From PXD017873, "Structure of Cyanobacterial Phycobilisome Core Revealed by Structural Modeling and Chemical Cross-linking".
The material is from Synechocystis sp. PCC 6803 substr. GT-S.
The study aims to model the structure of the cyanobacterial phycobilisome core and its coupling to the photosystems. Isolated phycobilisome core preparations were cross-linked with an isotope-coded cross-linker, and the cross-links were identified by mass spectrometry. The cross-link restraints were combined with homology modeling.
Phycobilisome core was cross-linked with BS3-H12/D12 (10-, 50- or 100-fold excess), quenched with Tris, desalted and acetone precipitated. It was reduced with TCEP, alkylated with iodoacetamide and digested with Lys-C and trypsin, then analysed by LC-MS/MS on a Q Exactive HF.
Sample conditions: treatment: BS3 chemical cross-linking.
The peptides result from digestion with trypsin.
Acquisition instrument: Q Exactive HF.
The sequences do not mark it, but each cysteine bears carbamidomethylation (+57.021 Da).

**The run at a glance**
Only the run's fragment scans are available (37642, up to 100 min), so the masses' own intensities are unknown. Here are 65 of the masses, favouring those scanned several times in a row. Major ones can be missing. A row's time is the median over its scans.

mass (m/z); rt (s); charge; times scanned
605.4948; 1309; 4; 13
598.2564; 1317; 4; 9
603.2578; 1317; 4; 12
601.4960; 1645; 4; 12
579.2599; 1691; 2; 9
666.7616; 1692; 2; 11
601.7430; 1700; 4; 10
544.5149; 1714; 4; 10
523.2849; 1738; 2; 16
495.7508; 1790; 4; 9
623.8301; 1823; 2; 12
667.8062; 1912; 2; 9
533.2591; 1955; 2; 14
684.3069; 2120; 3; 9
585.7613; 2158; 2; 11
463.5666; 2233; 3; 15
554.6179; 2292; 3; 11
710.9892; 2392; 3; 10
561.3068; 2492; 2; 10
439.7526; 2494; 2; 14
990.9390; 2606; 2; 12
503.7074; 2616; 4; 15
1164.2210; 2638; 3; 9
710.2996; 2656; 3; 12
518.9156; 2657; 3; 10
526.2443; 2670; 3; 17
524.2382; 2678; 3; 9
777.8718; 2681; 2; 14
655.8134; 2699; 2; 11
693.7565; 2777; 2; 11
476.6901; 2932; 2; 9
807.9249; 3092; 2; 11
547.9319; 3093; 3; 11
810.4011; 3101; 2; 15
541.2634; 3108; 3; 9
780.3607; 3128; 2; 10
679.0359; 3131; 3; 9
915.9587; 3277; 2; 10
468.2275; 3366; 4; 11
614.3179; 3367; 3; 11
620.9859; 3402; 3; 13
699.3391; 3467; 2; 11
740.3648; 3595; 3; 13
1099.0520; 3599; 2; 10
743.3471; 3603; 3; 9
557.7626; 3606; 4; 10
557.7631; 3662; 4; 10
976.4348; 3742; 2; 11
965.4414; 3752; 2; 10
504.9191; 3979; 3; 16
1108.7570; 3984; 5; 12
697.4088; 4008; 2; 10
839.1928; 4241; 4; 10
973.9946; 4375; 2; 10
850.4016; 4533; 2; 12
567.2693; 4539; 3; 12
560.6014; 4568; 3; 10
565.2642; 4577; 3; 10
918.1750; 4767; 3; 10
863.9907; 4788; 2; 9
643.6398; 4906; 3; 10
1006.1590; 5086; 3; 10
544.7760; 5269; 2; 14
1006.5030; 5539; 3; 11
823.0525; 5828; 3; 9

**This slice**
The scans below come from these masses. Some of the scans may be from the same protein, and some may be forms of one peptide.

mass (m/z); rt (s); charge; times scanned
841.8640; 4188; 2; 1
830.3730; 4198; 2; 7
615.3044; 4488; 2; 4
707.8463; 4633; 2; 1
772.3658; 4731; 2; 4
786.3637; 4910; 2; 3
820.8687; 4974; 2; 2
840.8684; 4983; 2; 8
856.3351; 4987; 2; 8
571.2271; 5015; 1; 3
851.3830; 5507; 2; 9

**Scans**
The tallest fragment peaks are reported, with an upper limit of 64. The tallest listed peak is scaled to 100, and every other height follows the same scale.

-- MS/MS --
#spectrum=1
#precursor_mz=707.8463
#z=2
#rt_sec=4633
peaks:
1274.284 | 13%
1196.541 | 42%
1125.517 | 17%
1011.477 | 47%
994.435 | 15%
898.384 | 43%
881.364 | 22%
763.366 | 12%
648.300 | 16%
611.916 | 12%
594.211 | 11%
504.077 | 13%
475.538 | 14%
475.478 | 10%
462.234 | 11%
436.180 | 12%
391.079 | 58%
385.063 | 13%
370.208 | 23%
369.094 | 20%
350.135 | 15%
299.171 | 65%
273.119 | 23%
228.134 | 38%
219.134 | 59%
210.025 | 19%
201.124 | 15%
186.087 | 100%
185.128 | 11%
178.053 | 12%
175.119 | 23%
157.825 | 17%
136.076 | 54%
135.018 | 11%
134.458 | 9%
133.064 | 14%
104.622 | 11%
Assignments:
219.134: y(2)
186.087: b(2)
273.119: b(3)
436.180: b(4)
898.384: b(8)
1011.477: b(9)
1125.517: b(10)
201.124: y(2)-H2O
881.364: b(8)-NH3
185.128: internal AI
228.134: internal IN
299.171: internal AIN
350.135: internal DYA
370.208: internal AINA
462.234: internal YAIN
136.076: imm Y
Match: ANSYLDYAINALS - 99%

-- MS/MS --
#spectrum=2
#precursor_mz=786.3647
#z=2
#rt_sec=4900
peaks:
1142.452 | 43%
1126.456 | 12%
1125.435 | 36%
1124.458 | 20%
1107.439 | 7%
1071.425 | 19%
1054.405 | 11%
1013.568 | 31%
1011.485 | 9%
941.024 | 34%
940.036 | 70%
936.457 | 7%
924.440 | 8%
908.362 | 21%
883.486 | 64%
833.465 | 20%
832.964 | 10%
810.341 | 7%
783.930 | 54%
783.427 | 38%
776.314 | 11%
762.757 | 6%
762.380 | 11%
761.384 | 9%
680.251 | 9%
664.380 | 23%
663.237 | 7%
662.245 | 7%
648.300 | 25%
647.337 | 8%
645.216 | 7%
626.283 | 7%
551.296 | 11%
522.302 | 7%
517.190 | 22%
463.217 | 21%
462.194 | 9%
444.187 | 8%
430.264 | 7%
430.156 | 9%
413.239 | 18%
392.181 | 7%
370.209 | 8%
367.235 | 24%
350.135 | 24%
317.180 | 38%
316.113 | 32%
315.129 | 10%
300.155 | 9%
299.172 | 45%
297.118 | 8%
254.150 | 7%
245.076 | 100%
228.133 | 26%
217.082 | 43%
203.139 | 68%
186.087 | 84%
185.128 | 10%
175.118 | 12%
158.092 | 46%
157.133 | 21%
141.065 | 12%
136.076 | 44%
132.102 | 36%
Assignments:
132.102: y(1)
203.139: y(2)
317.180: y(3)
430.264: y(4)
245.076: b(2)
316.113: b(3)
430.156: b(4)
517.190: b(5)
680.251: b(6)
908.362: b(8)
1071.425: b(9)
1142.452: b(10)
185.128: y(2)-H2O
299.172: y(3)-H2O
300.155: y(3)-NH3
413.239: y(4)-NH3
647.337: y(6)-NH3
761.384: y(7)-H2O
662.245: b(6)-H2O
776.314: b(7)-NH3
1054.405: b(9)-NH3
1124.458: b(10)-H2O
1125.435: b(10)-NH3
217.082: a(2)
158.092: internal AN-CO
186.087: internal AN
228.133: internal IN
297.118: internal EAN-H2O
315.129: internal EAN
350.135: internal DYA
370.209: internal AINA
392.181: internal YLD
463.217: internal LDYA
136.076: imm Y
Match: DEANSYLDYAINAL - 99%

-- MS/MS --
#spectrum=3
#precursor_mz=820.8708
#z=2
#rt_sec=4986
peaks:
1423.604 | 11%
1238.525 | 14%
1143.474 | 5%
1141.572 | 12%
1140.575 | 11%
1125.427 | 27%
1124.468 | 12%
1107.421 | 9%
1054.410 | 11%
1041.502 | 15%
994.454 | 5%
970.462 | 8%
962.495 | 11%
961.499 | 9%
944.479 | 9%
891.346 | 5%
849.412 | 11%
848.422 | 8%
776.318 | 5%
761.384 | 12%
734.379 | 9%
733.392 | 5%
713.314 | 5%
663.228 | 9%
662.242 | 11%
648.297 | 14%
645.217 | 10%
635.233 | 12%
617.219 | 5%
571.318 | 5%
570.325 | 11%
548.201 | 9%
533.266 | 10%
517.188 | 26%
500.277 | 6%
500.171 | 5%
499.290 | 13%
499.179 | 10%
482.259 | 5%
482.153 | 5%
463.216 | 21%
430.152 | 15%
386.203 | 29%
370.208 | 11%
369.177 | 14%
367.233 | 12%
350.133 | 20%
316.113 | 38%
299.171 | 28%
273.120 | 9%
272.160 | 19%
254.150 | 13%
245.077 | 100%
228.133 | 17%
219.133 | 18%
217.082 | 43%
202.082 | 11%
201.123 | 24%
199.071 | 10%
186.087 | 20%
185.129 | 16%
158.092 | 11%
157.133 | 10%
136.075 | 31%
Assignments: none
Match: unidentified

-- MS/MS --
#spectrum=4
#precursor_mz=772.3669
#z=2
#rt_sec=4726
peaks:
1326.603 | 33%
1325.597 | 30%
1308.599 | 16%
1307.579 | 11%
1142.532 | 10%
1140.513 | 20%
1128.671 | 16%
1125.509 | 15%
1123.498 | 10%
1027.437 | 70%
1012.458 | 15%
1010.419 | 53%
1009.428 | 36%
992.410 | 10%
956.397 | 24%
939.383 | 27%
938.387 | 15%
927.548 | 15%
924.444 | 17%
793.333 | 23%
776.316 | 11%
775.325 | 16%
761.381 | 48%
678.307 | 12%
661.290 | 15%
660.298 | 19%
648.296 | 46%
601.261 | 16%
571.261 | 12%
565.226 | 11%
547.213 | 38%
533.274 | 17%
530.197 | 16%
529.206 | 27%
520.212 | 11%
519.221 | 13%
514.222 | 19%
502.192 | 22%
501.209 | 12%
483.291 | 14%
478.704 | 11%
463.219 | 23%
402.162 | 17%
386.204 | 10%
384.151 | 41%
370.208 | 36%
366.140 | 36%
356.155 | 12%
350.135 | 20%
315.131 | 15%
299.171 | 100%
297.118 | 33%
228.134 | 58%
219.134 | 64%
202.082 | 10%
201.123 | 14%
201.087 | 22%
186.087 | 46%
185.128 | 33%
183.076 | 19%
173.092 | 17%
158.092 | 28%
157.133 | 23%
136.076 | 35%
Against scan 1, this peptide measures about 129.04 Da heavier. The peaks in common include that scan's y(2). Moved by the same mass: that scan's b(2) to 315.131 (b(3) here), b(3) to 402.162 (b(4) here), b(4) to 565.226 (b(5) here), b(8) to 1027.437 (b(9) here), b(9) to 1140.513 (b(10) here).
Assignments:
219.134: y(2)
201.087: b(2)
315.131: b(3)
402.162: b(4)
565.226: b(5)
678.307: b(6)
793.333: b(7)
956.397: b(8)
1027.437: b(9)
1140.513: b(10)
1325.597: b(12)
201.123: y(2)-H2O
386.204: y(4)-H2O
183.076: b(2)-H2O
297.118: b(3)-H2O
384.151: b(4)-H2O
547.213: b(5)-H2O
660.298: b(6)-H2O
661.290: b(6)-NH3
775.325: b(7)-H2O
776.316: b(7)-NH3
938.387: b(8)-H2O
939.383: b(8)-NH3
1009.428: b(9)-H2O
1010.419: b(9)-NH3
1123.498: b(10)-NH3
1307.579: b(12)-H2O
173.092: a(2)
157.133: internal AI-CO
158.092: internal AN-CO
185.128: internal AI
186.087: internal AN
202.082: internal NS
228.134: internal IN
299.171: internal AIN
350.135: internal DYA
370.208: internal AINA
463.219: internal LDYA
136.076: imm Y
1326.603: b(12) iso1
Match: EANSYLDYAINALS - 99%

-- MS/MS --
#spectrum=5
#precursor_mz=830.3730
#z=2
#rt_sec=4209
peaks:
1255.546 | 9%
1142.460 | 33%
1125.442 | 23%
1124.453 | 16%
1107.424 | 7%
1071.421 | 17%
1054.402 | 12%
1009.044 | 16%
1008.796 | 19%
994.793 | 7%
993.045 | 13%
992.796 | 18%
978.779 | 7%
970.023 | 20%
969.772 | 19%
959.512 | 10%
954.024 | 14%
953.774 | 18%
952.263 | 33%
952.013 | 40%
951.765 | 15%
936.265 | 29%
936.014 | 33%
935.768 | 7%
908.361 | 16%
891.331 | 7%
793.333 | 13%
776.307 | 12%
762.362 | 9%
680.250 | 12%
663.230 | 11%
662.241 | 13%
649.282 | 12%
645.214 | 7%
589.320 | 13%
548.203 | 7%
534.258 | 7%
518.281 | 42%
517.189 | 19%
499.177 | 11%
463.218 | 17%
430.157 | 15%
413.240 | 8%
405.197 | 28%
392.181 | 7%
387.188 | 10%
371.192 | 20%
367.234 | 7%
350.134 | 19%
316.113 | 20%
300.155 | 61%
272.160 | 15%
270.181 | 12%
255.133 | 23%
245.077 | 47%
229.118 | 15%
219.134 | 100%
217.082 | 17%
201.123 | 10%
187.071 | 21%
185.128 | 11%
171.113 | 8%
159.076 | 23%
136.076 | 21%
Compared with scan 2, this peptide measures about 88.02 Da heavier. Recurring here: scan 2's b(2), b(3), b(4), b(5), b(6), b(8), b(9) and b(10). Moved by the same mass: that scan's y(3) to 405.197 (y(4) here), y(4) to 518.281 (y(5) here).
Assignments:
219.134: y(2)
405.197: y(4)
518.281: y(5)
589.320: y(6)
245.077: b(2)
316.113: b(3)
430.157: b(4)
517.189: b(5)
680.250: b(6)
793.333: b(7)
908.361: b(8)
1071.421: b(9)
1142.460: b(10)
1255.546: b(11)
201.123: y(2)-H2O
272.160: y(3)-H2O
387.188: y(4)-H2O
499.177: b(5)-H2O
662.241: b(6)-H2O
663.230: b(6)-NH3
776.307: b(7)-NH3
891.331: b(8)-NH3
1054.402: b(9)-NH3
1124.453: b(10)-H2O
1125.442: b(10)-NH3
217.082: a(2)
159.076: internal N(+0.98)A-CO
185.128: internal AI
187.071: internal N(+0.98)A
229.118: internal LD
300.155: internal AIN(+0.98)
350.134: internal DYA
371.192: internal AIN(+0.98)A
392.181: internal YLD
413.240: internal IN(+0.98)AL
463.218: internal LDYA
136.076: imm Y
Match: DEANSYLDYAIN(+0.98)ALS - 98%

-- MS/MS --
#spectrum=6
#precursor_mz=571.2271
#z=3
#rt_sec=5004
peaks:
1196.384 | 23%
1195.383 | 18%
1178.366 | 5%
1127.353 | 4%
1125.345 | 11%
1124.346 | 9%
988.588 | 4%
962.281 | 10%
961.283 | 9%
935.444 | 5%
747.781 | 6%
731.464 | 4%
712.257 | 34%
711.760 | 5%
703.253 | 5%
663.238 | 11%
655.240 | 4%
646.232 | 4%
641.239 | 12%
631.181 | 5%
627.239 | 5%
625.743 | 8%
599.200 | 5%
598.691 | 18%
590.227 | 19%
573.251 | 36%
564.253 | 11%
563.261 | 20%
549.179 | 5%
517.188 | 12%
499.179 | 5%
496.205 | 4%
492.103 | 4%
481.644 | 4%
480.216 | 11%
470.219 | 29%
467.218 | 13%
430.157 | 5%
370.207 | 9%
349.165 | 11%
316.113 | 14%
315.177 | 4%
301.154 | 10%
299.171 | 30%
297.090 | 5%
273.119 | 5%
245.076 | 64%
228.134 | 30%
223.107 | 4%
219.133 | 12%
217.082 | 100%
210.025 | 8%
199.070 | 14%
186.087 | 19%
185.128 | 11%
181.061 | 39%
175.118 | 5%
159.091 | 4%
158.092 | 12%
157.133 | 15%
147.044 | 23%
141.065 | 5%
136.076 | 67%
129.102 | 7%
Relative to scan 5, this peptide measures about 51.93 Da heavier. Recurring here: scan 5's b(2), b(3), b(4), b(5) and y(2).
Assignments:
219.133: y(2)
245.076: b(2)
316.113: b(3)
430.157: b(4)
517.188: b(5)
961.283: b(8)
1124.346: b(9)
1195.383: b(10)
499.179: b(5)-H2O
217.082: a(2)
273.119: internal ANS
299.171: internal AIN
370.207: internal AINA
136.076: imm Y
962.281: b(8) iso1
1125.345: b(9) iso1
1196.384: b(10) iso1
Match: DEANSYLDYAINALS with an iron(III) ion in place of three protons (+52.911 Da) (unlocalised) - 90%

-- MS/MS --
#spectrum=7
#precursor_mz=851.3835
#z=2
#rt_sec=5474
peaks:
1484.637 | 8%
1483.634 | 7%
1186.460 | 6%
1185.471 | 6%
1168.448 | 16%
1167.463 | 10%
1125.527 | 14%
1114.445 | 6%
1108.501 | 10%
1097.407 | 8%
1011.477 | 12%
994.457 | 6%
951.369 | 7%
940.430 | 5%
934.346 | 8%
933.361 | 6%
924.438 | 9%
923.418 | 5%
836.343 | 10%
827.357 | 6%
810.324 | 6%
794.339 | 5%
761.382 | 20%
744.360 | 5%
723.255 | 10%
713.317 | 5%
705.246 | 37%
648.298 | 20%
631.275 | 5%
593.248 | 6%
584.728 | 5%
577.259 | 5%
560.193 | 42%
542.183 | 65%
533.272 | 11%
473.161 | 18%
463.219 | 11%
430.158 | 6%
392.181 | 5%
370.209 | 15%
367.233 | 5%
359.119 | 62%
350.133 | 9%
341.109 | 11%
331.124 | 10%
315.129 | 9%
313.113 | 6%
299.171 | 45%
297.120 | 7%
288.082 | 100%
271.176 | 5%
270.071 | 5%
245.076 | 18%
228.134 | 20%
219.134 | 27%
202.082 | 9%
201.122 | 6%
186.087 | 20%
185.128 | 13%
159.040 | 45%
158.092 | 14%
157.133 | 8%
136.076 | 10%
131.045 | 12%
Against scan 6, this peptide measures about 9.91 Da lighter. The peaks in common include that scan's y(2). Moved by the same mass: scan 6's b(8) to 951.369, b(10) to 1185.471.
Assignments:
219.134: y(2)
159.040: b(1)
288.082: b(2)
359.119: b(3)
473.161: b(4)
560.193: b(5)
723.255: b(6)
836.343: b(7)
951.369: b(8)
1185.471: b(10)
1483.634: b(13)
201.122: y(2)-H2O
270.071: b(2)-H2O
341.109: b(3)-H2O
542.183: b(5)-H2O
705.246: b(6)-H2O
933.361: b(8)-H2O
934.346: b(8)-NH3
1097.407: b(9)-NH3
1167.463: b(10)-H2O
1168.448: b(10)-NH3
131.045: a(1)
331.124: a(3)
157.133: internal AI-CO
158.092: internal AN-CO
185.128: internal AI
186.087: internal AN
202.082: internal NS
228.134: internal IN
297.120: internal EAN-H2O
299.171: internal AIN
315.129: internal EAN
350.133: internal DYA
370.209: internal AINA
392.181: internal YLD
463.219: internal LDYA
136.076: imm Y
1484.637: b(13) iso1
Match: (+43.01)-DEANSYLDYAINALS - 90%

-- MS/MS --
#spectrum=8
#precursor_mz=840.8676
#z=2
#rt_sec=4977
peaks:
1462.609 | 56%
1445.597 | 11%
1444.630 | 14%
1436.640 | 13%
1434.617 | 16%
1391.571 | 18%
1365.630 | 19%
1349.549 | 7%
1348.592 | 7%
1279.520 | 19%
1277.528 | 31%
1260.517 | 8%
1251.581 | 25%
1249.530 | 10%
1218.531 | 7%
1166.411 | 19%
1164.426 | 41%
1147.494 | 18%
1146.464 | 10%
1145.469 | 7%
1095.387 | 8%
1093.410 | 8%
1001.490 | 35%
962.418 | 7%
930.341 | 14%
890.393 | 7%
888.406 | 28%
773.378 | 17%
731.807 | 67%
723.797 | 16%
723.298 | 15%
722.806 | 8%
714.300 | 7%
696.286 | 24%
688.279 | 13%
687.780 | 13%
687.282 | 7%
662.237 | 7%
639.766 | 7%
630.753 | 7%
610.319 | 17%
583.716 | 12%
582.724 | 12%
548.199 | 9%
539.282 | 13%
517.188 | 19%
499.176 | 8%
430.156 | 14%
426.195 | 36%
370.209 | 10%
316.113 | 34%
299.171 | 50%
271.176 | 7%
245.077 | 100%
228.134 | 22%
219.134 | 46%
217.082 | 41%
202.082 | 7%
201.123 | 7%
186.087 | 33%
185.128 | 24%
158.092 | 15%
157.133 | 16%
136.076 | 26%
Compared with scan 5, this peptide measures about 20.99 Da heavier. Shared peaks include that scan's b(2), b(3), b(4), b(5) and y(2).
Assignments:
219.134: y(2)
888.406: y(8)
1001.490: y(9)
1251.581: y(11)
1365.630: y(12)
245.077: b(2)
316.113: b(3)
430.156: b(4)
517.188: b(5)
930.341: b(8)
1093.410: b(9)
1277.528: b(11)
1391.571: b(12)
1462.609: b(13)
201.123: y(2)-H2O
1348.592: y(12)-NH3
499.176: b(5)-H2O
662.237: b(6)-H2O
217.082: a(2)
1249.530: a(11)
1434.617: a(13)
157.133: internal AI-CO
158.092: internal AN-CO
185.128: internal AI
186.087: internal AN
202.082: internal NS
228.134: internal IN
299.171: internal AIN
370.209: internal AINA
136.076: imm Y
Match: DEANSYLDYAINALS with a sodium ion in place of a proton (+21.982 Da); the site is not settled - 90%

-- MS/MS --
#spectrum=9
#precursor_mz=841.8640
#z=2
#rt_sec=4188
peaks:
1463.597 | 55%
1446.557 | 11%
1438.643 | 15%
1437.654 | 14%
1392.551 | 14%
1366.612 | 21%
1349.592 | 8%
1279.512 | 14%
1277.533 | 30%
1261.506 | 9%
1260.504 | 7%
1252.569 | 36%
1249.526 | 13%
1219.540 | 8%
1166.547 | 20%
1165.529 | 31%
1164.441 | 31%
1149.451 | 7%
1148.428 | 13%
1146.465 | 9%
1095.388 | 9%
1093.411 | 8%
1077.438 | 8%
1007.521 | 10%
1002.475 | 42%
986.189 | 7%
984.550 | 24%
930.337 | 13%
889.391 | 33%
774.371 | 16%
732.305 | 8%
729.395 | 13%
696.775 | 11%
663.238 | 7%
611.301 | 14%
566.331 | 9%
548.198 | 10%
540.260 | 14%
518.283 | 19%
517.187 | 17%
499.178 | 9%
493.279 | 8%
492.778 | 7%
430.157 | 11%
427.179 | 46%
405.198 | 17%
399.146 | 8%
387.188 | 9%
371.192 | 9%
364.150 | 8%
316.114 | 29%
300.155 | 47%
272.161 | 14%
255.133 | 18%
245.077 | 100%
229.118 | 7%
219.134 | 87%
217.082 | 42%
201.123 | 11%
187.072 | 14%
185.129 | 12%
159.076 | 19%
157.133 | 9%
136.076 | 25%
Relative to scan 8, this peptide measures about 1.99 Da heavier. Shared peaks include scan 8's b(2), b(3), b(4), b(5) and y(2). Moved by the same mass: that scan's b(9) to 1095.388, b(11) to 1279.512.
Assignments:
219.134: y(2)
1438.643: y(13)
245.077: b(2)
316.114: b(3)
430.157: b(4)
517.187: b(5)
1095.388: b(9)
1279.512: b(11)
201.123: y(2)-H2O
272.161: y(3)-H2O
387.188: y(4)-NH3
1349.592: y(12)-H2O
499.178: b(5)-H2O
1261.506: b(11)-H2O
217.082: a(2)
136.076: imm Y
Match: DEANSYLDYAINALS + an aluminium ion in place of three protons (+23.958 Da) (site open) - 90%

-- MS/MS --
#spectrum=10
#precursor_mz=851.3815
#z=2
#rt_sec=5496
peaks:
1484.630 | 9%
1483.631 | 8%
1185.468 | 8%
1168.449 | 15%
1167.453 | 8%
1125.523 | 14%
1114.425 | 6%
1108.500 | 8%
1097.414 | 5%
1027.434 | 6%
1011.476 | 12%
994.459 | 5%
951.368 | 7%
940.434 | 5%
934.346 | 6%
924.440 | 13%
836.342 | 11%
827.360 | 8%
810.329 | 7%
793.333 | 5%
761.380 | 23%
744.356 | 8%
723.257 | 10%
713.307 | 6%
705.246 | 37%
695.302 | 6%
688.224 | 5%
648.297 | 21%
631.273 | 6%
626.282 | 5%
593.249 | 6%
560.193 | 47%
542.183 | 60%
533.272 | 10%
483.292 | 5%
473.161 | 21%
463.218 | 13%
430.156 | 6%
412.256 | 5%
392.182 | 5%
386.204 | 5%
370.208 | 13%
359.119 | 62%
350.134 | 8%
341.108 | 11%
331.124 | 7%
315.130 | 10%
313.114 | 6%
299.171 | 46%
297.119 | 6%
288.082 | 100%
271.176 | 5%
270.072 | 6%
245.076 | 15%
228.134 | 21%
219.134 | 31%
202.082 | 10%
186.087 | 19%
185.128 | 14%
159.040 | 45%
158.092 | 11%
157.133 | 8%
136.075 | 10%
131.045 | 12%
Same precursor as scan 7 and at about the same time. Shared peaks include scan 7's b(4), b(5), b(6), b(7), b(8), b(10), b(13) and y(2).
Assignments:
219.134: y(2)
159.040: b(1)
288.082: b(2)
359.119: b(3)
473.161: b(4)
560.193: b(5)
723.257: b(6)
836.342: b(7)
951.368: b(8)
1114.425: b(9)
1185.468: b(10)
1483.631: b(13)
386.204: y(4)-H2O
270.072: b(2)-H2O
341.108: b(3)-H2O
542.183: b(5)-H2O
705.246: b(6)-H2O
934.346: b(8)-NH3
1097.414: b(9)-NH3
1167.453: b(10)-H2O
1168.449: b(10)-NH3
131.045: a(1)
331.124: a(3)
157.133: internal AI-CO
158.092: internal AN-CO
185.128: internal AI
186.087: internal AN
202.082: internal NS
228.134: internal IN
297.119: internal EAN-H2O
299.171: internal AIN
315.130: internal EAN
350.134: internal DYA
370.208: internal AINA
392.182: internal YLD
412.256: internal INAL
463.218: internal LDYA
136.075: imm Y
1484.630: b(13) iso1
Match: (+43.01)-DEANSYLDYAINALS - 90%

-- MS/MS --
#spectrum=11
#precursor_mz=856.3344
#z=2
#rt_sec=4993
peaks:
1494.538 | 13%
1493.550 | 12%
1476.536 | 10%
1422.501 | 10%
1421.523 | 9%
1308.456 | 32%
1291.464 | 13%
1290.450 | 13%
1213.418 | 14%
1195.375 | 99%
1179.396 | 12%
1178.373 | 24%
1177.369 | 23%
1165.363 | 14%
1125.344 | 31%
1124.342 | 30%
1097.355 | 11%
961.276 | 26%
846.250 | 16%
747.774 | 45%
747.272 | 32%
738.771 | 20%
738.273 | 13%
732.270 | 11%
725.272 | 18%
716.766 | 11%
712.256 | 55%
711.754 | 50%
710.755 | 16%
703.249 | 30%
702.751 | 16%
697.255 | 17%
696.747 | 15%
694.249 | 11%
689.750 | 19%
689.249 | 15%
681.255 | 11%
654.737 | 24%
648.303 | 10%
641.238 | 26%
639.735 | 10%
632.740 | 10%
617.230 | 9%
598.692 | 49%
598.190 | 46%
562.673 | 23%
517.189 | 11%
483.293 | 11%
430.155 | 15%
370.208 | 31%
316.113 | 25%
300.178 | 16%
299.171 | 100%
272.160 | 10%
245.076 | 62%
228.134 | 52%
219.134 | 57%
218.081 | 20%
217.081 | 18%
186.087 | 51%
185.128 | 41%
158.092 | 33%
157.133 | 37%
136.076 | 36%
The same neutral mass as scan 6, at another charge and at about the same time. The peaks in common include that scan's b(2), b(3), b(4), b(5), b(8), b(9), b(10) and y(2).
Assignments:
219.134: y(2)
245.076: b(2)
316.113: b(3)
430.155: b(4)
517.189: b(5)
961.276: b(8)
1124.342: b(9)
1195.375: b(10)
1308.456: b(11)
1422.501: b(12)
1493.550: b(13)
272.160: y(3)-H2O
1177.369: b(10)-H2O
1290.450: b(11)-H2O
217.081: a(2)
299.171: internal AIN
370.208: internal AINA
136.076: imm Y
1125.344: b(9) iso1
1178.373: b(10)-H2O iso1
1291.464: b(11)-H2O iso1
Match: DEANSYLDYAINALS plus an iron(III) ion in place of three protons (+52.911 Da), site not determined - 90%

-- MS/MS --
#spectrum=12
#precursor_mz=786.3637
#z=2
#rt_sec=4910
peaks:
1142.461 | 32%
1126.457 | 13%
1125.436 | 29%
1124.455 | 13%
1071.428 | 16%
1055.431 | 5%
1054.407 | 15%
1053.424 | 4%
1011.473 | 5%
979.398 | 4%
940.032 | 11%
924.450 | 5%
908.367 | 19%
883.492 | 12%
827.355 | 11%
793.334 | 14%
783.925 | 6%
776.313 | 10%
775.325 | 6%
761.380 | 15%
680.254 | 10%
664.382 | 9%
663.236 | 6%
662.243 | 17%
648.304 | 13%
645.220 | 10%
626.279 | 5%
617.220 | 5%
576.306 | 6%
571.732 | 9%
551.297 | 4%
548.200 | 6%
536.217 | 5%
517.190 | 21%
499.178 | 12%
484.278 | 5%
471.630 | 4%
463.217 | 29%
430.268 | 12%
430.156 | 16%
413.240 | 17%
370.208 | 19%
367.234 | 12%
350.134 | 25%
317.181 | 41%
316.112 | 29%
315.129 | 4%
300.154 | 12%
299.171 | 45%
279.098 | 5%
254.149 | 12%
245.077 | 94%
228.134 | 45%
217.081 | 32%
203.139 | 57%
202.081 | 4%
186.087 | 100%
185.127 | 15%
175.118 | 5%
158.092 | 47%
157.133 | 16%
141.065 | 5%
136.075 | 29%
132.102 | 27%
The same precursor as scan 2 and at about the same time. The peaks in common include scan 2's b(6), b(8), b(9), b(10), y(1), y(2), y(3) and y(4).
Assignments:
132.102: y(1)
203.139: y(2)
317.181: y(3)
430.268: y(4)
245.077: b(2)
316.112: b(3)
430.156: b(4)
517.190: b(5)
680.254: b(6)
793.334: b(7)
908.367: b(8)
1071.428: b(9)
1142.461: b(10)
185.127: y(2)-H2O
299.171: y(3)-H2O
300.154: y(3)-NH3
413.240: y(4)-NH3
484.278: y(5)-NH3
761.380: y(7)-H2O
499.178: b(5)-H2O
662.243: b(6)-H2O
775.325: b(7)-H2O
776.313: b(7)-NH3
1053.424: b(9)-H2O
1054.407: b(9)-NH3
1124.455: b(10)-H2O
1125.436: b(10)-NH3
217.081: a(2)
158.092: internal AN-CO
186.087: internal AN
202.081: internal NS
228.134: internal IN
279.098: internal DY
315.129: internal EAN
350.134: internal DYA
370.208: internal AINA
463.217: internal LDYA
136.075: imm Y
Match: DEANSYLDYAINAL - 99%

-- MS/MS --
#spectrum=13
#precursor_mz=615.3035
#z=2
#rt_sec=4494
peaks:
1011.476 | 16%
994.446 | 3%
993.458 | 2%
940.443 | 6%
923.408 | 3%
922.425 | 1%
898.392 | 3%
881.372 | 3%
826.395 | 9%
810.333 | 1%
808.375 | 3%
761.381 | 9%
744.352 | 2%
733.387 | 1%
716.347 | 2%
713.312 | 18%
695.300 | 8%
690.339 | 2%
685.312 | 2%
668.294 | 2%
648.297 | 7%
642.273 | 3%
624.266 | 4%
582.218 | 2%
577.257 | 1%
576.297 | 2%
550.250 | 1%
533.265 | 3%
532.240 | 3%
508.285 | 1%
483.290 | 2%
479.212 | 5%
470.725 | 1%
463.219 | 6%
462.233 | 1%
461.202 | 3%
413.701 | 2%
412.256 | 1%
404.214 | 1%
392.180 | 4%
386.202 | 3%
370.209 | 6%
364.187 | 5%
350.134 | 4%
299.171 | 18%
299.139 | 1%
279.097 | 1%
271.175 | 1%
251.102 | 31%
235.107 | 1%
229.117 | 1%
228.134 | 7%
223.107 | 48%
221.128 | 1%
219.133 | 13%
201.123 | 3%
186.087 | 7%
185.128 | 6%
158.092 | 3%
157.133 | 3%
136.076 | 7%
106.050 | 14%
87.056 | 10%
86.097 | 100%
Compared with scan 1, this peptide measures about 185.09 Da lighter. Recurring here: scan 1's y(2). Shifted by that mass: scan 1's b(4) to 251.102 (b(2) here), b(8) to 713.312 (b(6) here), b(9) to 826.395 (b(7) here), b(10) to 940.443 (b(8) here).
Assignments:
106.050: y(1)
219.133: y(2)
404.214: y(4)
251.102: b(2)
364.187: b(3)
479.212: b(4)
642.273: b(5)
713.312: b(6)
826.395: b(7)
940.443: b(8)
1011.476: b(9)
201.123: y(2)-H2O
386.202: y(4)-H2O
733.387: y(7)-H2O
461.202: b(4)-H2O
624.266: b(5)-H2O
695.300: b(6)-H2O
922.425: b(8)-H2O
923.408: b(8)-NH3
993.458: b(9)-H2O
994.446: b(9)-NH3
223.107: a(2)
157.133: internal AI-CO
158.092: internal NA-CO
185.128: internal AI
186.087: internal NA
228.134: internal IN
229.117: internal LD
235.107: internal YA
279.097: internal DY
299.171: internal AIN
350.134: internal DYA
370.209: internal AINA
392.180: internal YLD
412.256: internal INAL
462.233: internal YAIN
463.219: internal LDYA
86.097: imm L/I
87.056: imm N
136.076: imm Y
Match: SYLDYAINALS - 99%

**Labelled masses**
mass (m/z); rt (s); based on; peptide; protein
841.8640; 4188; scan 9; DEANSYLDYAINALS with an aluminium ion in place of three protons (+23.958 Da); the site is not settled; cpcA
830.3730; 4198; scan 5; DEANSYLDYAIN(+0.98)ALS; cpcA
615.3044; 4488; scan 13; SYLDYAINALS; cpcA
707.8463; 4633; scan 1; ANSYLDYAINALS; cpcA
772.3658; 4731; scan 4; EANSYLDYAINALS; cpcA
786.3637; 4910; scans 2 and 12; DEANSYLDYAINAL; cpcA
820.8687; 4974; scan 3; unknown; -
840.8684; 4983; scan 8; DEANSYLDYAINALS, carrying a sodium ion in place of a proton (+21.982 Da) at an undetermined site; cpcA
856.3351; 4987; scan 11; DEANSYLDYAINALS + an iron(III) ion in place of three protons (+52.911 Da) (site open); cpcA
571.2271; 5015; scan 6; DEANSYLDYAINALS and an iron(III) ion in place of three protons (+52.911 Da), position not fixed by the fragments; cpcA
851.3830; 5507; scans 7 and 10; (+43.01)-DEANSYLDYAINALS; cpcA

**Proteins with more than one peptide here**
- Scans 1, 2, 4, 5, 6, 7, 8, 9, 10, 11, 12 and 13: 5 peptides of C-phycocyanin alpha subunit (cpcA, Q54715). These scans cover residues 148-162 of its 162 residues.